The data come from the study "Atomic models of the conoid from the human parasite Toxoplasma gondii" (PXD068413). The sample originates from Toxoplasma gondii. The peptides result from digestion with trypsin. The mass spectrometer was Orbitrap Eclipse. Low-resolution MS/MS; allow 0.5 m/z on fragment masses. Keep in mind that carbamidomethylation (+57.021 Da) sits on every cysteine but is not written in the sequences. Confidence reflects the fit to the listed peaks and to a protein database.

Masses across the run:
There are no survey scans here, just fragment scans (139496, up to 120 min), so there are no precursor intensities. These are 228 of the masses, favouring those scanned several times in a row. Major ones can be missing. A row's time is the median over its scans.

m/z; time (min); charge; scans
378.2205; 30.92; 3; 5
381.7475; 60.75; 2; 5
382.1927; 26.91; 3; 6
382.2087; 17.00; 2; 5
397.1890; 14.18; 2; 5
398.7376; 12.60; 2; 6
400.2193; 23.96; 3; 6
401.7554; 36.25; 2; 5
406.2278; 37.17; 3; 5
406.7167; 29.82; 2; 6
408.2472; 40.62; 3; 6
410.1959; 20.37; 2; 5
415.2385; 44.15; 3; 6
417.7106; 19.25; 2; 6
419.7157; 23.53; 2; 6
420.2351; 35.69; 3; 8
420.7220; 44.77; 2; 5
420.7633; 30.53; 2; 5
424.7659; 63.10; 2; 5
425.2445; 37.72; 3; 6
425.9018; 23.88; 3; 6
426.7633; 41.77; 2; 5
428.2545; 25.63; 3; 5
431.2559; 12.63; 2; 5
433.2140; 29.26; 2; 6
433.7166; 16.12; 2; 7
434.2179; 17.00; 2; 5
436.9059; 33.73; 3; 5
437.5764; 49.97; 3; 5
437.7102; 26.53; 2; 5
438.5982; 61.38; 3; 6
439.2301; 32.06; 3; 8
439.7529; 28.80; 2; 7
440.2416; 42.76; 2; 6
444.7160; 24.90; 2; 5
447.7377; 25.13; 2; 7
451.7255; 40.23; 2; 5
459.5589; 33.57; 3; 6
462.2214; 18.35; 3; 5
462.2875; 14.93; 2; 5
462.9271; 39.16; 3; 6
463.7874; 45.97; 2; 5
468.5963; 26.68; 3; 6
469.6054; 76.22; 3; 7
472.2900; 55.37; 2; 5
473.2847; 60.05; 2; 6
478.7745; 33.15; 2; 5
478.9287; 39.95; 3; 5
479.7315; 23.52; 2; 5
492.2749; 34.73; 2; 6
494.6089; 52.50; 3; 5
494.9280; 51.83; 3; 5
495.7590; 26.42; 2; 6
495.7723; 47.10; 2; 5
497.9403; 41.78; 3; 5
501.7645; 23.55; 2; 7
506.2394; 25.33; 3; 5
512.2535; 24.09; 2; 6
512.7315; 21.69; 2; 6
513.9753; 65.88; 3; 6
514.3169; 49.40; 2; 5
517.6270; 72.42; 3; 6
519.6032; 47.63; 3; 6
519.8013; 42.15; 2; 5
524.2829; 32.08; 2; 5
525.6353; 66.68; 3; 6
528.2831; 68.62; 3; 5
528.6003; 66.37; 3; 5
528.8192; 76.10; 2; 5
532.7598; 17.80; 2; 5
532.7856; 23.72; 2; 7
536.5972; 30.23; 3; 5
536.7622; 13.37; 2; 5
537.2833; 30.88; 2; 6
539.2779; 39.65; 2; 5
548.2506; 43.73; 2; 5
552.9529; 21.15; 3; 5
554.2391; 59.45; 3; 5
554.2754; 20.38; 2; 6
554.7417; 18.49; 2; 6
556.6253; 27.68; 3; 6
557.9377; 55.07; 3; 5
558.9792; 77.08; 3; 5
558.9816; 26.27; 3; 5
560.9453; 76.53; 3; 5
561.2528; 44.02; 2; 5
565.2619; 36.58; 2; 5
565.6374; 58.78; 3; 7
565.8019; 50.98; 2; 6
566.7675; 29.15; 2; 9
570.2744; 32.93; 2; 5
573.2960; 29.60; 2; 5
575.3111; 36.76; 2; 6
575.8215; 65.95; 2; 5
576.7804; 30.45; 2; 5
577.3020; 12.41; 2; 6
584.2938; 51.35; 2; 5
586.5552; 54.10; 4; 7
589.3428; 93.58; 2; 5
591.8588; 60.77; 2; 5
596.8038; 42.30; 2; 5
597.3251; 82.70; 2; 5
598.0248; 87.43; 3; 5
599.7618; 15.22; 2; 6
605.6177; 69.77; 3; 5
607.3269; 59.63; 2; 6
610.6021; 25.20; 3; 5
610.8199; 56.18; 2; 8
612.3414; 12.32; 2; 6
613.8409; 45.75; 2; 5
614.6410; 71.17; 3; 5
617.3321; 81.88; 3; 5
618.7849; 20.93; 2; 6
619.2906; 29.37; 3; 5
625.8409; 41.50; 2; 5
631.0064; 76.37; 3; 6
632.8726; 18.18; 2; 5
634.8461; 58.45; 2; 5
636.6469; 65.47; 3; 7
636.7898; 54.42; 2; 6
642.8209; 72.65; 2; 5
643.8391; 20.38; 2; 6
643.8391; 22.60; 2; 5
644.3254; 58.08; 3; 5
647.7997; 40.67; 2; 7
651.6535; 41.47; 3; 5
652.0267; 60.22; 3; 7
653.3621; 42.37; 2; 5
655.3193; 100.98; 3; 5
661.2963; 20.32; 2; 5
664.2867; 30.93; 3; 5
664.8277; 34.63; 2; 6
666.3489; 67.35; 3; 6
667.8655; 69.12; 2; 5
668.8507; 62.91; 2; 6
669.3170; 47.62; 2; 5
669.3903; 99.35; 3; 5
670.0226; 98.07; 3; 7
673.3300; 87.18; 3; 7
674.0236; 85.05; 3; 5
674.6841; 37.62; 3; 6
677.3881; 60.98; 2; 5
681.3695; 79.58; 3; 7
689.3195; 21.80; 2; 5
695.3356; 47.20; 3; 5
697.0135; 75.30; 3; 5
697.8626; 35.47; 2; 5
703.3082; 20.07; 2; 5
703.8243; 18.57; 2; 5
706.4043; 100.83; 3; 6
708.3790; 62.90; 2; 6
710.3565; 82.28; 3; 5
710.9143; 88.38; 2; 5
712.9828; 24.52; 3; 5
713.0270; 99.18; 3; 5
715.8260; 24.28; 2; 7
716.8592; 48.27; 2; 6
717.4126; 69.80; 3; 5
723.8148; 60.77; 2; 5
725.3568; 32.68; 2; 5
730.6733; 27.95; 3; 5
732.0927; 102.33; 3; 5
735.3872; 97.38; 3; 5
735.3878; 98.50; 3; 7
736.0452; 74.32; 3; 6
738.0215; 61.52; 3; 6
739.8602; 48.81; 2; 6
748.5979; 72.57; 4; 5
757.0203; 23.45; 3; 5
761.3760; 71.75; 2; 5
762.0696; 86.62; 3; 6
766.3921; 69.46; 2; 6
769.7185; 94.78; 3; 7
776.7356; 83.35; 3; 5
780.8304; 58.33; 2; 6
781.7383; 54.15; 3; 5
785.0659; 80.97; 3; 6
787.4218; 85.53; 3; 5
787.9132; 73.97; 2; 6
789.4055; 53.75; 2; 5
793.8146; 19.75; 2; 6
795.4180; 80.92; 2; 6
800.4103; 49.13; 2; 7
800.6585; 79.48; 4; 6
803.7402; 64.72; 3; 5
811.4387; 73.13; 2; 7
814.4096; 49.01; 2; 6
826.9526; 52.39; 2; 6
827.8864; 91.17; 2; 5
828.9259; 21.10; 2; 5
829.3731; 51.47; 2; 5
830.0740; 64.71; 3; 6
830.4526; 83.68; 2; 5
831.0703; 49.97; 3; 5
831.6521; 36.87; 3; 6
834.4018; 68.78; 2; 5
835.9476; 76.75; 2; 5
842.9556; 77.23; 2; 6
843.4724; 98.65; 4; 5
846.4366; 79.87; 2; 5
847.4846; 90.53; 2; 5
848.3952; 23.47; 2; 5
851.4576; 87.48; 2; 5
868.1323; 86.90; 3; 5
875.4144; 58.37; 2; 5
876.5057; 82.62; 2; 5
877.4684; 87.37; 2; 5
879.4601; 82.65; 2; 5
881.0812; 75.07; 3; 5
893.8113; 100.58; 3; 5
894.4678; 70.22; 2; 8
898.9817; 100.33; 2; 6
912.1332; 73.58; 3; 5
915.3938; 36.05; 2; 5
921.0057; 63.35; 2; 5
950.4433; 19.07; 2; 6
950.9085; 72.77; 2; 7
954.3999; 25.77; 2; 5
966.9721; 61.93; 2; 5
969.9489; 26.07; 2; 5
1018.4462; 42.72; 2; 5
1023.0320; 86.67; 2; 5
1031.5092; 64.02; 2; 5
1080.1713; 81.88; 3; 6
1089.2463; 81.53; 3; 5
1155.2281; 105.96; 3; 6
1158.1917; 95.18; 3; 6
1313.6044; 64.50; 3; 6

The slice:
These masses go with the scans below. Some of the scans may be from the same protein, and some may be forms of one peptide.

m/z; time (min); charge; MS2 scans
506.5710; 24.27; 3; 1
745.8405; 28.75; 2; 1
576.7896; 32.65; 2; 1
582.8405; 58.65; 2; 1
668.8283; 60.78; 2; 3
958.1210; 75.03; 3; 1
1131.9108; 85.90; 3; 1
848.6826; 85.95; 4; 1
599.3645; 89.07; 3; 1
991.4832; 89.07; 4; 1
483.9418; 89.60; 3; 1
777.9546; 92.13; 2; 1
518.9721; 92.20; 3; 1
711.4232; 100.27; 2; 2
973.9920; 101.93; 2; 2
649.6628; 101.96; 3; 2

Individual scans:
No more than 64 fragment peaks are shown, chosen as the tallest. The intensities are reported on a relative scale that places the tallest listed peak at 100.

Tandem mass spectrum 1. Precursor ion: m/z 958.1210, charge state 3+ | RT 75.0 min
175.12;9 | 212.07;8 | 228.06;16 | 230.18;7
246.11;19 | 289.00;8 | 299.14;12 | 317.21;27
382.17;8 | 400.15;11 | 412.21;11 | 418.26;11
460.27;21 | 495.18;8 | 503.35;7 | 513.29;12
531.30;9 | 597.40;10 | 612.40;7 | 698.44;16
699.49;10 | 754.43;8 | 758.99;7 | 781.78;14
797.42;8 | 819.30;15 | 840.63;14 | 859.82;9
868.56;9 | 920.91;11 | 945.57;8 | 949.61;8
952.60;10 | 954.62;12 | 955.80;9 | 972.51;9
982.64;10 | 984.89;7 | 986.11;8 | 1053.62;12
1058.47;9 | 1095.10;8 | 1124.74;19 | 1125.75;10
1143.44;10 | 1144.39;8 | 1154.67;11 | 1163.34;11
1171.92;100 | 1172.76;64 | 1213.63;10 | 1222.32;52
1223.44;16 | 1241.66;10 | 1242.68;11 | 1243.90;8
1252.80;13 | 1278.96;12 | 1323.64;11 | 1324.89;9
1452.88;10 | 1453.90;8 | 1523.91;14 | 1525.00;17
Top hit: SSAALTPEFECGVAEAQAANAVTHGVER (prob. 99%)
Marked peaks:
460.27 y(4)
597.40 y(5)
698.44 y(6)
797.42 y(7)
868.56 y(8)
982.64 y(9)
1053.62 y(10)
1124.74 y(11)
1252.80 y(12)
1323.64 y(13)
1452.88 y(14)
1523.91 y(15)
840.63 y(17)²⁺
920.91 y(18)²⁺
984.89 y(19)²⁺
1058.47 y(20)²⁺
1171.92 y(22)²⁺
781.78 y(22)³⁺
1222.32 y(23)²⁺
1278.96 y(24)²⁺
246.11 b(3)
317.21 b(4)
531.30 b(6)
412.21 b(5)-H2O
513.29 b(6)-H2O
503.35 a(6)
175.12 y(1) or b(2)
299.14 b(4)-H2O or y(5)²⁺
699.49 y(6) isotope
1125.75 y(11) isotope
1453.90 y(14) isotope

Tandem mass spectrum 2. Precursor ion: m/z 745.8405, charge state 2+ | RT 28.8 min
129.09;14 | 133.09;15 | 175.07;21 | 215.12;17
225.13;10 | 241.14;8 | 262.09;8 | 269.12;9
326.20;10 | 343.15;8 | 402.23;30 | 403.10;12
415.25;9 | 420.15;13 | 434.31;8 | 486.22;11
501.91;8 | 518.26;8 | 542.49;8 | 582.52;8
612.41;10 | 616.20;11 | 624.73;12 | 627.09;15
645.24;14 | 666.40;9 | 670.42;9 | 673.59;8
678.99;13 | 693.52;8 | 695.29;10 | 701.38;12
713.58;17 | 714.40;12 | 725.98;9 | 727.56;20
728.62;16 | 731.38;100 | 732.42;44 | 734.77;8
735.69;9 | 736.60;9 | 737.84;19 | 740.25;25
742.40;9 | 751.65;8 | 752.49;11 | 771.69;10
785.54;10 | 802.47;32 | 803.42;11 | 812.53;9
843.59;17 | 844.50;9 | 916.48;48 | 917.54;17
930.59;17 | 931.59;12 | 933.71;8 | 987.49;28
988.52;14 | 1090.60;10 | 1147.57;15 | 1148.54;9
Top hit: ELTCANAPAECVR (prob. 99%)
Marked peaks:
175.07 y(1)
434.31 y(3)
731.38 y(6)
802.47 y(7)
916.48 y(8)
987.49 y(9)
1147.57 y(10)
225.13 b(2)-H2O
326.20 b(3)-H2O
486.22 b(4)-H2O
742.40 b(7)-H2O
215.12 a(2)
732.42 y(6) isotope
803.42 y(7) isotope
917.54 y(8) isotope
988.52 y(9) isotope
1148.54 y(10) isotope

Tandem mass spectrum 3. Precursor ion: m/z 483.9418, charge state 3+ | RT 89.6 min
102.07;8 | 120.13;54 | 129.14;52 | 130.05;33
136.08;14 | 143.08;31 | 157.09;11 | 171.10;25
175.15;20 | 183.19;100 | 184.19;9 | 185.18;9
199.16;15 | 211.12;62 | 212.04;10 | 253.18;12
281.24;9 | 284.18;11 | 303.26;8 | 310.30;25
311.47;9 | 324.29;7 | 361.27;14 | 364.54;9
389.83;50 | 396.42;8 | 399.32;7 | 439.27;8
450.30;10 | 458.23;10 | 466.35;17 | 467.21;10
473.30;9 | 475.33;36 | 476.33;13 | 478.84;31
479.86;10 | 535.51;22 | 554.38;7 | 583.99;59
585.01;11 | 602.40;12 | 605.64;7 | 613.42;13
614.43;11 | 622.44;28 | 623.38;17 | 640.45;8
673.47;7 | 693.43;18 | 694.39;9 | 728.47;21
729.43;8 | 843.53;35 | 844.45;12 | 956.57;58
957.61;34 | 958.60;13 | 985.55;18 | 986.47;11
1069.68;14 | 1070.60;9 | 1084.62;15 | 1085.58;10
Top hit: GLLPILDDYFKR (prob. 99%)
Marked peaks:
175.15 y(1)
303.26 y(2)
450.30 y(3)
613.42 y(4)
728.47 y(5)
843.53 y(6)
956.57 y(7)
478.84 y(7)²⁺
1069.68 y(8)
535.51 y(8)²⁺
583.99 y(9)²⁺
389.83 y(9)³⁺
640.45 y(10)²⁺
171.10 b(2)
284.18 b(3)
120.13 Imm-F
136.08 Imm-Y
729.43 y(5) isotope
844.45 y(6) isotope
957.61 y(7) isotope
1070.60 y(8) isotope

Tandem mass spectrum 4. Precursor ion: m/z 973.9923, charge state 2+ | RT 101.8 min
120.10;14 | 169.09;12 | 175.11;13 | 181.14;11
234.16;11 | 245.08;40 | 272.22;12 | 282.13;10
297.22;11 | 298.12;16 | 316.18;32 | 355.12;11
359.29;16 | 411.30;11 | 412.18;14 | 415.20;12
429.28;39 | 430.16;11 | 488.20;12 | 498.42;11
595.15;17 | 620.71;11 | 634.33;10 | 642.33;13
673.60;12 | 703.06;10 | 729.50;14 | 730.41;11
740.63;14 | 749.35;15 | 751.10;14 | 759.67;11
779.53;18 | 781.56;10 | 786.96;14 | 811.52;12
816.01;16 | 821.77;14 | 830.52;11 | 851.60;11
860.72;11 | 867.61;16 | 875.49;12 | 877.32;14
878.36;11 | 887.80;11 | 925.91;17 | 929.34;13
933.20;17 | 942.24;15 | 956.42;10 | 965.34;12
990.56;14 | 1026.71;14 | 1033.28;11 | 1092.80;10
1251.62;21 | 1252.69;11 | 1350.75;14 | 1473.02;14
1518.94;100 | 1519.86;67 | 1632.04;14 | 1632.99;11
Top hit: M(+15.99)PALPAVCTLEEFLPSR (prob. 99%)
Marked peaks:
175.11 y(1)
359.29 y(3)
990.56 y(8)
1251.62 y(10)
1350.75 y(11)
1518.94 y(13)
1632.04 y(14)
245.08 b(2)
316.18 b(3)
429.28 b(4)
751.10 y(13)-H2O²⁺
298.12 b(3)-H2O
411.30 b(4)-H2O
498.42 a(5)
965.34 p-H2O²⁺
430.16 b(4) isotope
1252.69 y(10) isotope
1519.86 y(13) isotope
1632.99 y(14) isotope

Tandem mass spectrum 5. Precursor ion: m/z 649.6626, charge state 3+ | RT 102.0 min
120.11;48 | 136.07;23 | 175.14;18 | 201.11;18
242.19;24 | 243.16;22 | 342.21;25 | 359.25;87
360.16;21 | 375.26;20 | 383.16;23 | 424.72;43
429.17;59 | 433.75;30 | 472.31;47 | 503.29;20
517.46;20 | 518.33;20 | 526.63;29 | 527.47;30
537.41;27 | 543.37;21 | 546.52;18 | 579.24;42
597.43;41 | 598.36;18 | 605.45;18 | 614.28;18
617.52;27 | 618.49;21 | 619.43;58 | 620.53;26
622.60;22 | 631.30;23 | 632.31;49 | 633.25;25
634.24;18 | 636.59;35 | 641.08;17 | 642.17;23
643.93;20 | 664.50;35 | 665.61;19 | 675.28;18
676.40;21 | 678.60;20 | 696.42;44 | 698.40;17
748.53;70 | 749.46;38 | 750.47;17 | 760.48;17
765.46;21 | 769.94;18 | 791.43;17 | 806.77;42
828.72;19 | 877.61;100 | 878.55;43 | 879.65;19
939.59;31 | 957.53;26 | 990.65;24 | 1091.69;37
Same neutral mass as scan 4, at another charge and at about the same time. The peaks in common include that scan's y(1), y(3) and y(8).
Top hit: M(+15.99)PALPAVCTLEEFLPSR (prob. 99%)
Marked peaks:
175.14 y(1)
359.25 y(3)
472.31 y(4)
619.43 y(5)
748.53 y(6)
877.61 y(7)
990.65 y(8)
1091.69 y(9)
546.52 y(9)²⁺
597.43 b(6)
696.42 b(7)
957.53 b(9)
342.21 y(3)-NH3
537.41 y(9)-H2O²⁺
617.52 y(10)-H2O²⁺
429.17 b(8)²⁺ or b(4)
643.93 p-H2O³⁺
120.11 Imm-F
360.16 y(3) isotope
598.36 b(6) isotope
620.53 y(5) isotope
749.46 y(6) isotope
878.55 y(7) isotope

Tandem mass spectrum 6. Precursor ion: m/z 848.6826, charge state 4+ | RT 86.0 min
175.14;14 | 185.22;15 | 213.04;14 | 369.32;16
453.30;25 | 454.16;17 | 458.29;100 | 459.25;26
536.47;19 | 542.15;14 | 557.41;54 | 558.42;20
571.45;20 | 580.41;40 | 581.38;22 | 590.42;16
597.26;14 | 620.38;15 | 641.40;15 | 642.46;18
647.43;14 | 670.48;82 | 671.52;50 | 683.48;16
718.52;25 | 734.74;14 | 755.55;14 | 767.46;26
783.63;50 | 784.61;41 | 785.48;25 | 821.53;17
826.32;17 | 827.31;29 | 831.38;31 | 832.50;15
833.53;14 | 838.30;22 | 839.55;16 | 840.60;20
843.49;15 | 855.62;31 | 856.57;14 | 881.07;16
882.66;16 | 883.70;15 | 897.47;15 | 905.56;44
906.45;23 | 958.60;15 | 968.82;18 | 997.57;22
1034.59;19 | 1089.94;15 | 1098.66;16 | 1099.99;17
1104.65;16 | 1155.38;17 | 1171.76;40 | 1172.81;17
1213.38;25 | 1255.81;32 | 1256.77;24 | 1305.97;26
Top hit: GLAQSGQAAALDSSAENLATHAENSDVLLVPSVR (prob. 90%)
Marked peaks:
175.14 y(1)
458.29 y(4)
557.41 y(5)
670.48 y(6)
783.63 y(7)
882.66 y(8)
1155.38 y(22)²⁺
642.46 b(7)
855.62 b(10)
1255.81 b(26)²⁺
767.46 b(9)-NH3
997.57 y(9) or b(21)²⁺
459.25 y(4) isotope
558.42 y(5) isotope
856.57 b(10) isotope

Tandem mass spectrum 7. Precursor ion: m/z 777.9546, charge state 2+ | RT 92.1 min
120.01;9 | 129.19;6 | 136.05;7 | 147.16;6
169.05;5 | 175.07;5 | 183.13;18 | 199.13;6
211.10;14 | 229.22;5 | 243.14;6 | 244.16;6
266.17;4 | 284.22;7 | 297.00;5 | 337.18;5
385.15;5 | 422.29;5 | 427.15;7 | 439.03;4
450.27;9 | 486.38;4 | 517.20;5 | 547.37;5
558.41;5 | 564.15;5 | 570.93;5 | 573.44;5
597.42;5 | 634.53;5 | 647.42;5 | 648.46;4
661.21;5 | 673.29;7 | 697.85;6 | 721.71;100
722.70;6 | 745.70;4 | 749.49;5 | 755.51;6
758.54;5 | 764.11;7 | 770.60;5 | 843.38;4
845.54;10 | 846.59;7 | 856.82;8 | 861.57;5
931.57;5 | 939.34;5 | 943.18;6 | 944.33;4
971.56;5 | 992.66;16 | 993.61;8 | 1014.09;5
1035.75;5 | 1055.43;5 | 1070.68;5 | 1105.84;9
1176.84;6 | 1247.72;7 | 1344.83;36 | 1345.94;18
Top hit: IPPAALFSSIAALQR (prob. 99%)
Marked peaks:
175.07 y(1)
558.41 y(5)
758.54 y(7)
845.54 y(8)
992.66 y(9)
1105.84 y(10)
1176.84 y(11)
1247.72 y(12)
1344.83 y(13)
721.71 y(14)²⁺
211.10 b(2)
450.27 b(5)
183.13 a(2)
422.29 a(5)
120.01 Imm-F
993.61 y(9) isotope
1345.94 y(13) isotope

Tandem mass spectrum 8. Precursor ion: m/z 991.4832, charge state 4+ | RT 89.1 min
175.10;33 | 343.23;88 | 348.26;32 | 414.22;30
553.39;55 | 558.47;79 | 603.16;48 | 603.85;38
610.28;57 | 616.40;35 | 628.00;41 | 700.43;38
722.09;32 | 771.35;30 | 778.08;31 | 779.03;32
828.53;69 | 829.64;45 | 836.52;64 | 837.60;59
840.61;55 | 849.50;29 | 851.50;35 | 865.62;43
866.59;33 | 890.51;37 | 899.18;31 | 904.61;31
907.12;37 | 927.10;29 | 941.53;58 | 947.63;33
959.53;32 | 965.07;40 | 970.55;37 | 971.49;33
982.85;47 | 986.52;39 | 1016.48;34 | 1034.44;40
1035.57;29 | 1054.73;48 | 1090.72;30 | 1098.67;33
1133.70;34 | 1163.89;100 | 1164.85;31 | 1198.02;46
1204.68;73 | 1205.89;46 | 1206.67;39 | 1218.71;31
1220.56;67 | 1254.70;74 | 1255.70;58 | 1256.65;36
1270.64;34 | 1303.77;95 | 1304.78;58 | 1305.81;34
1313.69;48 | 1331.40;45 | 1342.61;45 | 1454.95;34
Top hit: SHLDYFSPSVAVPEPAASPADPCLLSPSELGASQAAPAR (prob. 90%)
Marked peaks:
175.10 y(1)
343.23 y(3)
414.22 y(4)
700.43 y(7)
771.35 y(8)
828.53 y(9)
941.53 y(10)
1254.70 y(13)
1454.95 y(15)
970.55 y(19)²⁺
1054.73 y(21)²⁺
616.40 b(5)
1034.44 b(9)
1204.68 b(11)
1303.77 b(12)
849.50 b(16)²⁺
1016.48 b(9)-H2O
1133.70 y(23)²⁺ or b(10)
829.64 y(9) isotope
1035.57 b(9) isotope
1255.70 y(13) isotope
1304.78 b(12) isotope

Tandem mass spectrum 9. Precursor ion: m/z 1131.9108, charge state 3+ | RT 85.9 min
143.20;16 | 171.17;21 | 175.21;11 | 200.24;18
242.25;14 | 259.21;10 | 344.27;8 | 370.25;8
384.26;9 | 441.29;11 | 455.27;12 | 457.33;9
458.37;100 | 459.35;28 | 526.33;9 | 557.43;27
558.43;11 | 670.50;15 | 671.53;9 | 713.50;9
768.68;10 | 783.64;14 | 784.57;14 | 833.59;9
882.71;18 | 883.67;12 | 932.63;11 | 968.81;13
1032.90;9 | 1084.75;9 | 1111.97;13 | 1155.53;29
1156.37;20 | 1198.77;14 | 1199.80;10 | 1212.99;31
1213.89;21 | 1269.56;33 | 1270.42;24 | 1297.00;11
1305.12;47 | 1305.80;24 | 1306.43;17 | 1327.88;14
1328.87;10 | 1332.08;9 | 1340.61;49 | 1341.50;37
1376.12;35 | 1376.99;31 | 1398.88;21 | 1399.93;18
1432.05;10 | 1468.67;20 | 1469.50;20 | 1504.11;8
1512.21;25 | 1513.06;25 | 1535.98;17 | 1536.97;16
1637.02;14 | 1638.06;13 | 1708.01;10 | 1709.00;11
Top hit: GLAQSGQAAALDSSAEN(+0.98)LATHAENSDVLLVPSVR selected as M+1 (prob. 70%); alternatively GLAQSGQAAALDSSAENLATHAEN(+0.98)SDVLLVPSVR selected as M+1 (prob. 20%)
Marked peaks (best match):
175.21 y(1)
458.37 y(4)
557.43 y(5)
670.50 y(6)
783.64 y(7)
882.71 y(8)
1084.75 y(10)
1198.77 y(11)
1327.88 y(12)
1398.88 y(13)
1535.98 y(14)
768.68 y(14)²⁺
1637.02 y(15)
1708.01 y(16)
968.81 y(18)²⁺
1212.99 y(23)²⁺
1269.56 y(24)²⁺
1305.12 y(25)²⁺
1340.61 y(26)²⁺
1376.12 y(27)²⁺
1512.21 y(30)²⁺
171.17 b(2)
242.25 b(3)
370.25 b(4)
457.33 b(5)
713.50 b(8)
784.57 b(9)
344.27 y(3)-NH3
441.29 y(4)-NH3
1504.11 y(30)-NH3²⁺
143.20 a(2)
1155.53 y(22)²⁺ or b(24)²⁺
1468.67 y(29)²⁺ or b(30)²⁺
459.35 y(4) isotope
558.43 y(5) isotope
883.67 y(8) isotope
1199.80 y(11) isotope
1328.87 y(12) isotope
1399.93 y(13) isotope
1536.97 y(14) isotope
1638.06 y(15) isotope
1709.00 y(16) isotope

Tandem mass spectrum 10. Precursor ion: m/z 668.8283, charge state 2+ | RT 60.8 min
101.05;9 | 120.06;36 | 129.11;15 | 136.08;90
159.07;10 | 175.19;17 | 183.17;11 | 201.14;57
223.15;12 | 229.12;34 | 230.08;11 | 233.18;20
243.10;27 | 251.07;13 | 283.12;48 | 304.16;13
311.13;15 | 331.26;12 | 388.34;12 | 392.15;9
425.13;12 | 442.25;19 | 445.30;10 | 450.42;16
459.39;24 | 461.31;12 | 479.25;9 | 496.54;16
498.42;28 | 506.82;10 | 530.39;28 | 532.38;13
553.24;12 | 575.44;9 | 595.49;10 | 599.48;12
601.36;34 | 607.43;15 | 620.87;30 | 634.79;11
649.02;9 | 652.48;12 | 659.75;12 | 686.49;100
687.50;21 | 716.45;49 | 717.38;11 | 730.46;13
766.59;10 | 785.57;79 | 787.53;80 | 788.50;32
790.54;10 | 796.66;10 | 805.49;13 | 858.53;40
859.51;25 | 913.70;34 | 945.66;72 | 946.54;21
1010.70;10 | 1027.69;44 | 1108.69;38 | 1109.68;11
Top hit: DIYSAADAAAAAAR (prob. 99%)
Marked peaks:
175.19 y(1)
388.34 y(4)
459.39 y(5)
530.39 y(6)
601.36 y(7)
716.45 y(8)
787.53 y(9)
858.53 y(10)
945.66 y(11)
1108.69 y(12)
229.12 b(2)
392.15 b(3)
479.25 b(4)
442.25 y(5)-NH3
461.31 b(4)-H2O
532.38 b(5)-H2O
201.14 a(2)
659.75 p-H2O²⁺
136.08 Imm-Y
717.38 y(8) isotope
788.50 y(9) isotope
859.51 y(10) isotope
946.54 y(11) isotope
1109.68 y(12) isotope

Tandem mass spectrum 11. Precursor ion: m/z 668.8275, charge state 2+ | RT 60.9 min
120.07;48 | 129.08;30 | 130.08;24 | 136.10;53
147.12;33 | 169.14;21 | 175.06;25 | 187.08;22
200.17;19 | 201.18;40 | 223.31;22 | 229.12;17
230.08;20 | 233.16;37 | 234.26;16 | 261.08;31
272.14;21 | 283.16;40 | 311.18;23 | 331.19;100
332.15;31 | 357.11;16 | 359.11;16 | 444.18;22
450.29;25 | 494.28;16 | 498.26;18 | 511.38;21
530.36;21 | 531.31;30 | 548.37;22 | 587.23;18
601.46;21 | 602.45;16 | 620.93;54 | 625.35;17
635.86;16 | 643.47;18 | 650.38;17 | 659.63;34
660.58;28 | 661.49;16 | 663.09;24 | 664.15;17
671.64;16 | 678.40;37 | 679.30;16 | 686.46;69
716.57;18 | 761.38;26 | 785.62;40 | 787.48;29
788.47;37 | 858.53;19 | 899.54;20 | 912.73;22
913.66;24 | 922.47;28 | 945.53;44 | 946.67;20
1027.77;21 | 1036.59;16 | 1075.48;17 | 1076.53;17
The same precursor as scan 10 and at about the same time. The peaks in common include that scan's b(2), y(1), y(6), y(7), y(8), y(9), y(10) and y(11).
Top hit: DIYSAADAAAAAAR (prob. 90%); alternatively EGLNDEFSLPSK selected as M+1 (prob. 5%)
The evidence is split between these peptides.
Marked peaks (best match):
175.06 y(1)
530.36 y(6)
601.46 y(7)
716.57 y(8)
787.48 y(9)
858.53 y(10)
945.53 y(11)
229.12 b(2)
201.18 a(2)
659.63 p-H2O²⁺
136.10 Imm-Y
946.67 y(11) isotope

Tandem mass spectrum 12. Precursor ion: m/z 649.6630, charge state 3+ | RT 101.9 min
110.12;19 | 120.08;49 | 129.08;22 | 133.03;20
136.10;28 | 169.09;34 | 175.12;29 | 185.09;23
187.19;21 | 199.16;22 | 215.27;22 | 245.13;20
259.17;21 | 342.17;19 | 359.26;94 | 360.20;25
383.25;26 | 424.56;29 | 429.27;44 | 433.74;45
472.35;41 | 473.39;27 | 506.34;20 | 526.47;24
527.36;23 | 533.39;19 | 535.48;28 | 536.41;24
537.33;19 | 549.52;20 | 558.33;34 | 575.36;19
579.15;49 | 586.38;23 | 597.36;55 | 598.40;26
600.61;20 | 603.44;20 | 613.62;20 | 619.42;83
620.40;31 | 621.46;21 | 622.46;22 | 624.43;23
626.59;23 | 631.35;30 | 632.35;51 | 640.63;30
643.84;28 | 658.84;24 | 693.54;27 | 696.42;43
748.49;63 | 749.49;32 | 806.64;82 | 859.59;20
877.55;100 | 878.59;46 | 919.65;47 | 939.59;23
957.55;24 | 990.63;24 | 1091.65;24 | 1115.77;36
The same precursor as scan 5 and at about the same time. Recurring here: scan 5's y(1), y(3), y(4), y(5), y(6), y(7), y(8) and y(9).
Top hit: M(+15.99)PALPAVCTLEEFLPSR (prob. 99%)
Marked peaks:
175.12 y(1)
359.26 y(3)
472.35 y(4)
619.42 y(5)
748.49 y(6)
877.55 y(7)
990.63 y(8)
1091.65 y(9)
626.59 y(10)²⁺
245.13 b(2)
429.27 b(4)
597.36 b(6)
696.42 b(7)
957.55 b(9)
600.61 b(11)²⁺
643.84 p-H2O³⁺
120.08 Imm-F
360.20 y(3) isotope
598.40 b(6) isotope
620.40 y(5) isotope
749.49 y(6) isotope
878.59 y(7) isotope

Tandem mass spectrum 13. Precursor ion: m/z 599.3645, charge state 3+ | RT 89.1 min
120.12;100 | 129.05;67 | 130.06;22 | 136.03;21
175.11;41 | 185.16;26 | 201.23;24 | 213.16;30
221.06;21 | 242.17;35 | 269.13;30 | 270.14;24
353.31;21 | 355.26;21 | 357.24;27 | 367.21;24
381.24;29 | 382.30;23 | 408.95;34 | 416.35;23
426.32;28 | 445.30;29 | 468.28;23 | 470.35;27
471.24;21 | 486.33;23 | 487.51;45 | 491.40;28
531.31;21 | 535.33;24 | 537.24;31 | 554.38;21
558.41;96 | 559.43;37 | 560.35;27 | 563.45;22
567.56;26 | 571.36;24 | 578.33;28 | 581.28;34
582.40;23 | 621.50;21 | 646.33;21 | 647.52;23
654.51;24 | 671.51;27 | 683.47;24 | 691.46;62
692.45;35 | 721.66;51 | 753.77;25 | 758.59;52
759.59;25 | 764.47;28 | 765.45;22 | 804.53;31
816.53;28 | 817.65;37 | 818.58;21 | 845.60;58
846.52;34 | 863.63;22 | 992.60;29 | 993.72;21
Relative to scan 7, the neutral mass is about 241.18 Da heavier. Recurring here: scan 7's y(1), y(5), y(7), y(8), y(9) and y(14)²⁺. Shifted by that mass: scan 7's b(5) to 691.46 (b(7) here).
Top hit: LKIPPAALFSSIAALQR (prob. 99%)
Marked peaks:
175.11 y(1)
416.35 y(3)
487.51 y(4)
558.41 y(5)
671.51 y(6)
758.59 y(7)
845.60 y(8)
992.60 y(9)
721.66 y(14)²⁺
242.17 b(2)
355.26 b(3)
691.46 b(7)
804.53 b(8)
563.45 b(11)²⁺
470.35 y(4)-NH3
654.51 y(6)-NH3
531.31 b(5)-H2O
120.12 Imm-F
559.43 y(5) isotope
692.45 b(7) isotope
759.59 y(7) isotope
846.52 y(8) isotope
993.72 y(9) isotope

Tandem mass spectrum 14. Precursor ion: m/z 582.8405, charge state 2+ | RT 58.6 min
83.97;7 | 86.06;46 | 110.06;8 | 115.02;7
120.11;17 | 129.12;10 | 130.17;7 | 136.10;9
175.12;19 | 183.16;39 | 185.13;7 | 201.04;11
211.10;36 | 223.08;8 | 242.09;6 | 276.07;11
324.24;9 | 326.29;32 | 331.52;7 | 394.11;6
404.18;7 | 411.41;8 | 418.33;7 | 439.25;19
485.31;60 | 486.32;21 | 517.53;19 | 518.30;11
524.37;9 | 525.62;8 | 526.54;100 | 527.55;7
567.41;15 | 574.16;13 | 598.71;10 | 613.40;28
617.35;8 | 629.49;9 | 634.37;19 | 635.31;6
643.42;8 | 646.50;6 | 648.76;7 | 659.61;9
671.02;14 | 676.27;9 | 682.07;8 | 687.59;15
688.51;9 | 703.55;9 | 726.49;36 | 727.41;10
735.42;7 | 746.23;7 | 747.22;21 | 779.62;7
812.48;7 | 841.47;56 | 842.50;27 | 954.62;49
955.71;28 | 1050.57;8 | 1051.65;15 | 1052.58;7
Top hit: LPLDLQPNVR (prob. 98%)
Marked peaks:
175.12 y(1)
485.31 y(4)
613.40 y(5)
726.49 y(6)
841.47 y(7)
954.62 y(8)
1051.65 y(9)
526.54 y(9)²⁺
211.10 b(2)
324.24 b(3)
439.25 b(4)
183.16 a(2)
411.41 a(4)
524.37 a(5)
574.16 p-H2O²⁺
486.32 y(4) isotope
727.41 y(6) isotope
842.50 y(7) isotope
955.71 y(8) isotope
1052.58 y(9) isotope

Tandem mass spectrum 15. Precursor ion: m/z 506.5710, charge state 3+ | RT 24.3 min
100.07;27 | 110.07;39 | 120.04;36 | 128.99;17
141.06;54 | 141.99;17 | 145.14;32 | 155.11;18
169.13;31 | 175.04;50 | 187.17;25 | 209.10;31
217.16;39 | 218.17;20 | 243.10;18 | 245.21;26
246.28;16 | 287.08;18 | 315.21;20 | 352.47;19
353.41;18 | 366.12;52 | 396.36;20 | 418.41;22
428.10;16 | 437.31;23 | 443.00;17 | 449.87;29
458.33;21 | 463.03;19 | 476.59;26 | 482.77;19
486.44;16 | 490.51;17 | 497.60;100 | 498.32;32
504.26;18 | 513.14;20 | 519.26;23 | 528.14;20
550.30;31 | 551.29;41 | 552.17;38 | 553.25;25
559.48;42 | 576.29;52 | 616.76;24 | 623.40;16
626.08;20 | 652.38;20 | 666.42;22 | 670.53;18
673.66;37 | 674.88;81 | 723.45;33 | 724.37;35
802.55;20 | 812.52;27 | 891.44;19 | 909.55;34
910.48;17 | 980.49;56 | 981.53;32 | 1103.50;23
Top hit: ATDLHAGEFGTNER (prob. 99%)
Marked peaks:
175.04 y(1)
519.26 y(4)
576.29 y(5)
723.45 y(6)
909.55 y(8)
980.49 y(9)
559.48 y(10)²⁺
673.66 y(12)²⁺
666.42 b(7)
287.08 y(2)-NH3
155.11 b(2)-H2O
463.03 b(9)-H2O²⁺
145.14 a(2)
418.41 y(3) or y(7)-NH3²⁺
110.07 Imm-H
120.04 Imm-F
910.48 y(8) isotope
981.53 y(9) isotope

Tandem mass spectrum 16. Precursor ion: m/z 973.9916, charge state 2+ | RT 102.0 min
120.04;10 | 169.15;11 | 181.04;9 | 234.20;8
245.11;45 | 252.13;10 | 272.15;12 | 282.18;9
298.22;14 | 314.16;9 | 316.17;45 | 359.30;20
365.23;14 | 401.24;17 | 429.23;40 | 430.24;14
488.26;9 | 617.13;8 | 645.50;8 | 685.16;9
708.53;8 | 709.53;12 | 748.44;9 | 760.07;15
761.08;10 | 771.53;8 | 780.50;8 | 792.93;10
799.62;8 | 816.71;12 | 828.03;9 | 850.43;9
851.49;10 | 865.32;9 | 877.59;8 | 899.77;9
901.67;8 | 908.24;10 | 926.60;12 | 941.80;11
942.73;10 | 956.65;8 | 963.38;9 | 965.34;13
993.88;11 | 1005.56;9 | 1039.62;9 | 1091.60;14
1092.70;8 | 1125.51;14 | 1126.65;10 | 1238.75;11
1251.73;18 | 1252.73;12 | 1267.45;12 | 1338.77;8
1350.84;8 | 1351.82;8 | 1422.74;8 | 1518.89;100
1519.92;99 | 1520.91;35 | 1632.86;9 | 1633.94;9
The same precursor as scan 4 and at about the same time. Recurring here: that scan's b(2), b(3), b(4), y(3), y(10), y(11) and y(13).
Top hit: M(+15.99)PALPAVCTLEEFLPSR (prob. 98%)
Marked peaks:
359.30 y(3)
748.44 y(6)
877.59 y(7)
1091.60 y(9)
1251.73 y(10)
1350.84 y(11)
1518.89 y(13)
760.07 y(13)²⁺
816.71 y(14)²⁺
245.11 b(2)
316.17 b(3)
429.23 b(4)
298.22 b(3)-H2O
401.24 a(4)
965.34 p-H2O²⁺
430.24 b(4) isotope
1092.70 y(9) isotope
1252.73 y(10) isotope
1351.82 y(11) isotope
1519.92 y(13) isotope

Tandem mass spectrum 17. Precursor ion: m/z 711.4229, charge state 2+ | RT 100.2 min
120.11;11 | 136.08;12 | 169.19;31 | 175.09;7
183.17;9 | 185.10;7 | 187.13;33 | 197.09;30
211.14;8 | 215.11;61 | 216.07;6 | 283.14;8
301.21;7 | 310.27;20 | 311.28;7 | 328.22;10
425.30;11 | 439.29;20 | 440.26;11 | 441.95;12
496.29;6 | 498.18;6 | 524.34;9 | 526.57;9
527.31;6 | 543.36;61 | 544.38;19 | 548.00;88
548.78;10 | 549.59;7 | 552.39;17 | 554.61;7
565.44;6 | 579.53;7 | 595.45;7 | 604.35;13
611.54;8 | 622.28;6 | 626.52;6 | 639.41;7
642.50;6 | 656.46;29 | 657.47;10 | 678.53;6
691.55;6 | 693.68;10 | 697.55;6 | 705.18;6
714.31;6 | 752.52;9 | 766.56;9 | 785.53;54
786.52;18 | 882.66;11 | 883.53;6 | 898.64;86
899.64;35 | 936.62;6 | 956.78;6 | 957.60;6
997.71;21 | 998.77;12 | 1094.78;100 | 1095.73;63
Top hit: DVLPVLELPALSR (prob. 99%)
Marked peaks:
175.09 y(1)
543.36 y(5)
656.46 y(6)
785.53 y(7)
898.64 y(8)
997.71 y(9)
1094.78 y(10)
548.00 y(10)²⁺
604.35 y(11)²⁺
215.11 b(2)
328.22 b(3)
425.30 b(4)
524.34 b(5)
766.56 b(7)
639.41 y(6)-NH3
595.45 y(11)-H2O²⁺
197.09 b(2)-H2O
310.27 b(3)-H2O
187.13 a(2)
496.29 a(5)
544.38 y(5) isotope
657.47 y(6) isotope
786.52 y(7) isotope
899.64 y(8) isotope
998.77 y(9) isotope
1095.73 y(10) isotope

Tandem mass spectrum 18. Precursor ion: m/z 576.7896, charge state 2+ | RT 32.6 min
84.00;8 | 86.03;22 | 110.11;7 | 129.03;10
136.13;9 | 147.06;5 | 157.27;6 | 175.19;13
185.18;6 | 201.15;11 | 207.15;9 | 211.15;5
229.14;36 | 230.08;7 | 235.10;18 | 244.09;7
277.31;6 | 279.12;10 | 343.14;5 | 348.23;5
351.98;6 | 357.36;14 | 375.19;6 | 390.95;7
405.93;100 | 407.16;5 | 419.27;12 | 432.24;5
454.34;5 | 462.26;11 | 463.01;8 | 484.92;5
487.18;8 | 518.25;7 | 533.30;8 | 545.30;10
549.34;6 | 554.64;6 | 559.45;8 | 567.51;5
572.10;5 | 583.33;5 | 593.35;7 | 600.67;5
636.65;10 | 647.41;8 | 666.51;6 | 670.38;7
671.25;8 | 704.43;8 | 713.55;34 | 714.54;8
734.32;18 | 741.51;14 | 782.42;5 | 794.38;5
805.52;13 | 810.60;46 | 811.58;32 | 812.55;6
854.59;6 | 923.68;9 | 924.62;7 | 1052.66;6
Top hit: AYLASEVPM(+15.99)R (prob. 90%)
Marked peaks:
175.19 y(1)
518.25 y(4)
647.41 y(5)
805.52 y(7)
235.10 b(2)
348.23 b(3)
157.27 y(1)-H2O
207.15 a(2)
419.27 y(3) or b(4)
734.32 y(6) or b(7)
86.03 Imm-L/I
136.13 Imm-Y

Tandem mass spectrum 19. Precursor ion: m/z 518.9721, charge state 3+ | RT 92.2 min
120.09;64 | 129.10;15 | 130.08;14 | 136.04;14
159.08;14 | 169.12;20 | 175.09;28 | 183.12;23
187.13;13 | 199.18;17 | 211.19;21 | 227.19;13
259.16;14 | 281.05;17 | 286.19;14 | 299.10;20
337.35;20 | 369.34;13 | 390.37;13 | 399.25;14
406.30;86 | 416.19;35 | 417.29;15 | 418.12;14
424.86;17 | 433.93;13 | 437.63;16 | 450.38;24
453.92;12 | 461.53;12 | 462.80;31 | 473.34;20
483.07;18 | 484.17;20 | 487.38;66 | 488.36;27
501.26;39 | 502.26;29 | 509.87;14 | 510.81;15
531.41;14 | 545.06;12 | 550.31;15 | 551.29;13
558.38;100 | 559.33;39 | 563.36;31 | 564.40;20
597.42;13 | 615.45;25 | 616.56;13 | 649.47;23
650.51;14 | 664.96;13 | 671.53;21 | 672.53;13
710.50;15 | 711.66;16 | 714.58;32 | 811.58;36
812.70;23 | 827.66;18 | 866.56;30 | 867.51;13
Same neutral mass as scan 7, at another charge and at about the same time. The peaks in common include that scan's b(2), b(5), y(1) and y(5).
Top hit: IPPAALFSSIAALQR (prob. 99%)
Marked peaks:
175.09 y(1)
416.19 y(3)
487.38 y(4)
558.38 y(5)
671.53 y(6)
211.19 b(2)
450.38 b(5)
563.36 b(6)
710.50 b(7)
286.19 y(2)-NH3
183.12 a(2)
399.25 b(8)²⁺ or y(3)-NH3
120.09 Imm-F
488.36 y(4) isotope
559.33 y(5) isotope

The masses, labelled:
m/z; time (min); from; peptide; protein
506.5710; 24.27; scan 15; ATDLHAGEFGTNER; MutS domain protein (A0A7J6JU12)
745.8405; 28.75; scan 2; ELTCANAPAECVR; MutS domain protein (A0A7J6JU12)
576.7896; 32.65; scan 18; AYLASEVPM(+15.99)R; MutS domain protein (A0A7J6JU12)
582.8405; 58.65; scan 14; LPLDLQPNVR; MutS domain protein (A0A7J6JU12)
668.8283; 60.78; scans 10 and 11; DIYSAADAAAAAAR; MutS domain protein (A0A7J6JU12)
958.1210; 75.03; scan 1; SSAALTPEFECGVAEAQAANAVTHGVER; MutS domain protein (A0A7J6JU12)
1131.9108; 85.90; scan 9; GLAQSGQAAALDSSAEN(+0.98)LATHAENSDVLLVPSVR selected as M+1 (uncertain); MutS domain protein (A0A7J6JU12)
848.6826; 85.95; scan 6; GLAQSGQAAALDSSAENLATHAENSDVLLVPSVR; MutS domain protein (A0A7J6JU12)
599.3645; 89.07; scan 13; LKIPPAALFSSIAALQR; MutS domain protein (A0A7J6JU12)
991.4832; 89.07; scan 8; SHLDYFSPSVAVPEPAASPADPCLLSPSELGASQAAPAR; MutS domain protein (A0A7J6JU12)
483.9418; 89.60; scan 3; GLLPILDDYFKR; MutS domain protein (A0A7J6JU12)
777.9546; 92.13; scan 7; IPPAALFSSIAALQR; MutS domain protein (A0A7J6JU12)
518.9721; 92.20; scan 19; IPPAALFSSIAALQR; MutS domain protein (A0A7J6JU12)
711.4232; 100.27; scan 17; DVLPVLELPALSR; MutS domain protein (A0A7J6JU12)
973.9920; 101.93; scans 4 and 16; M(+15.99)PALPAVCTLEEFLPSR; MutS domain protein (A0A7J6JU12)
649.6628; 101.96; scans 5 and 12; M(+15.99)PALPAVCTLEEFLPSR; MutS domain protein (A0A7J6JU12)

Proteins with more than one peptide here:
- Scans 1, 2, 3, 4, 5, 6, 7, 8, 9, 10, 11, 12, 13, 14, 15, 16, 17, 18 and 19: 13 peptides of MutS domain protein (TGRH88_058660, A0A7J6JU12). These scans cover residues 533-571, 801-834, 974-987, 1022-1033, 1074-1090, 1142-1158, 1222-1249, 1284-1297, 1687-1696, 1957-1969, 1998-2010 and 2042-2051 of its 2163 residues.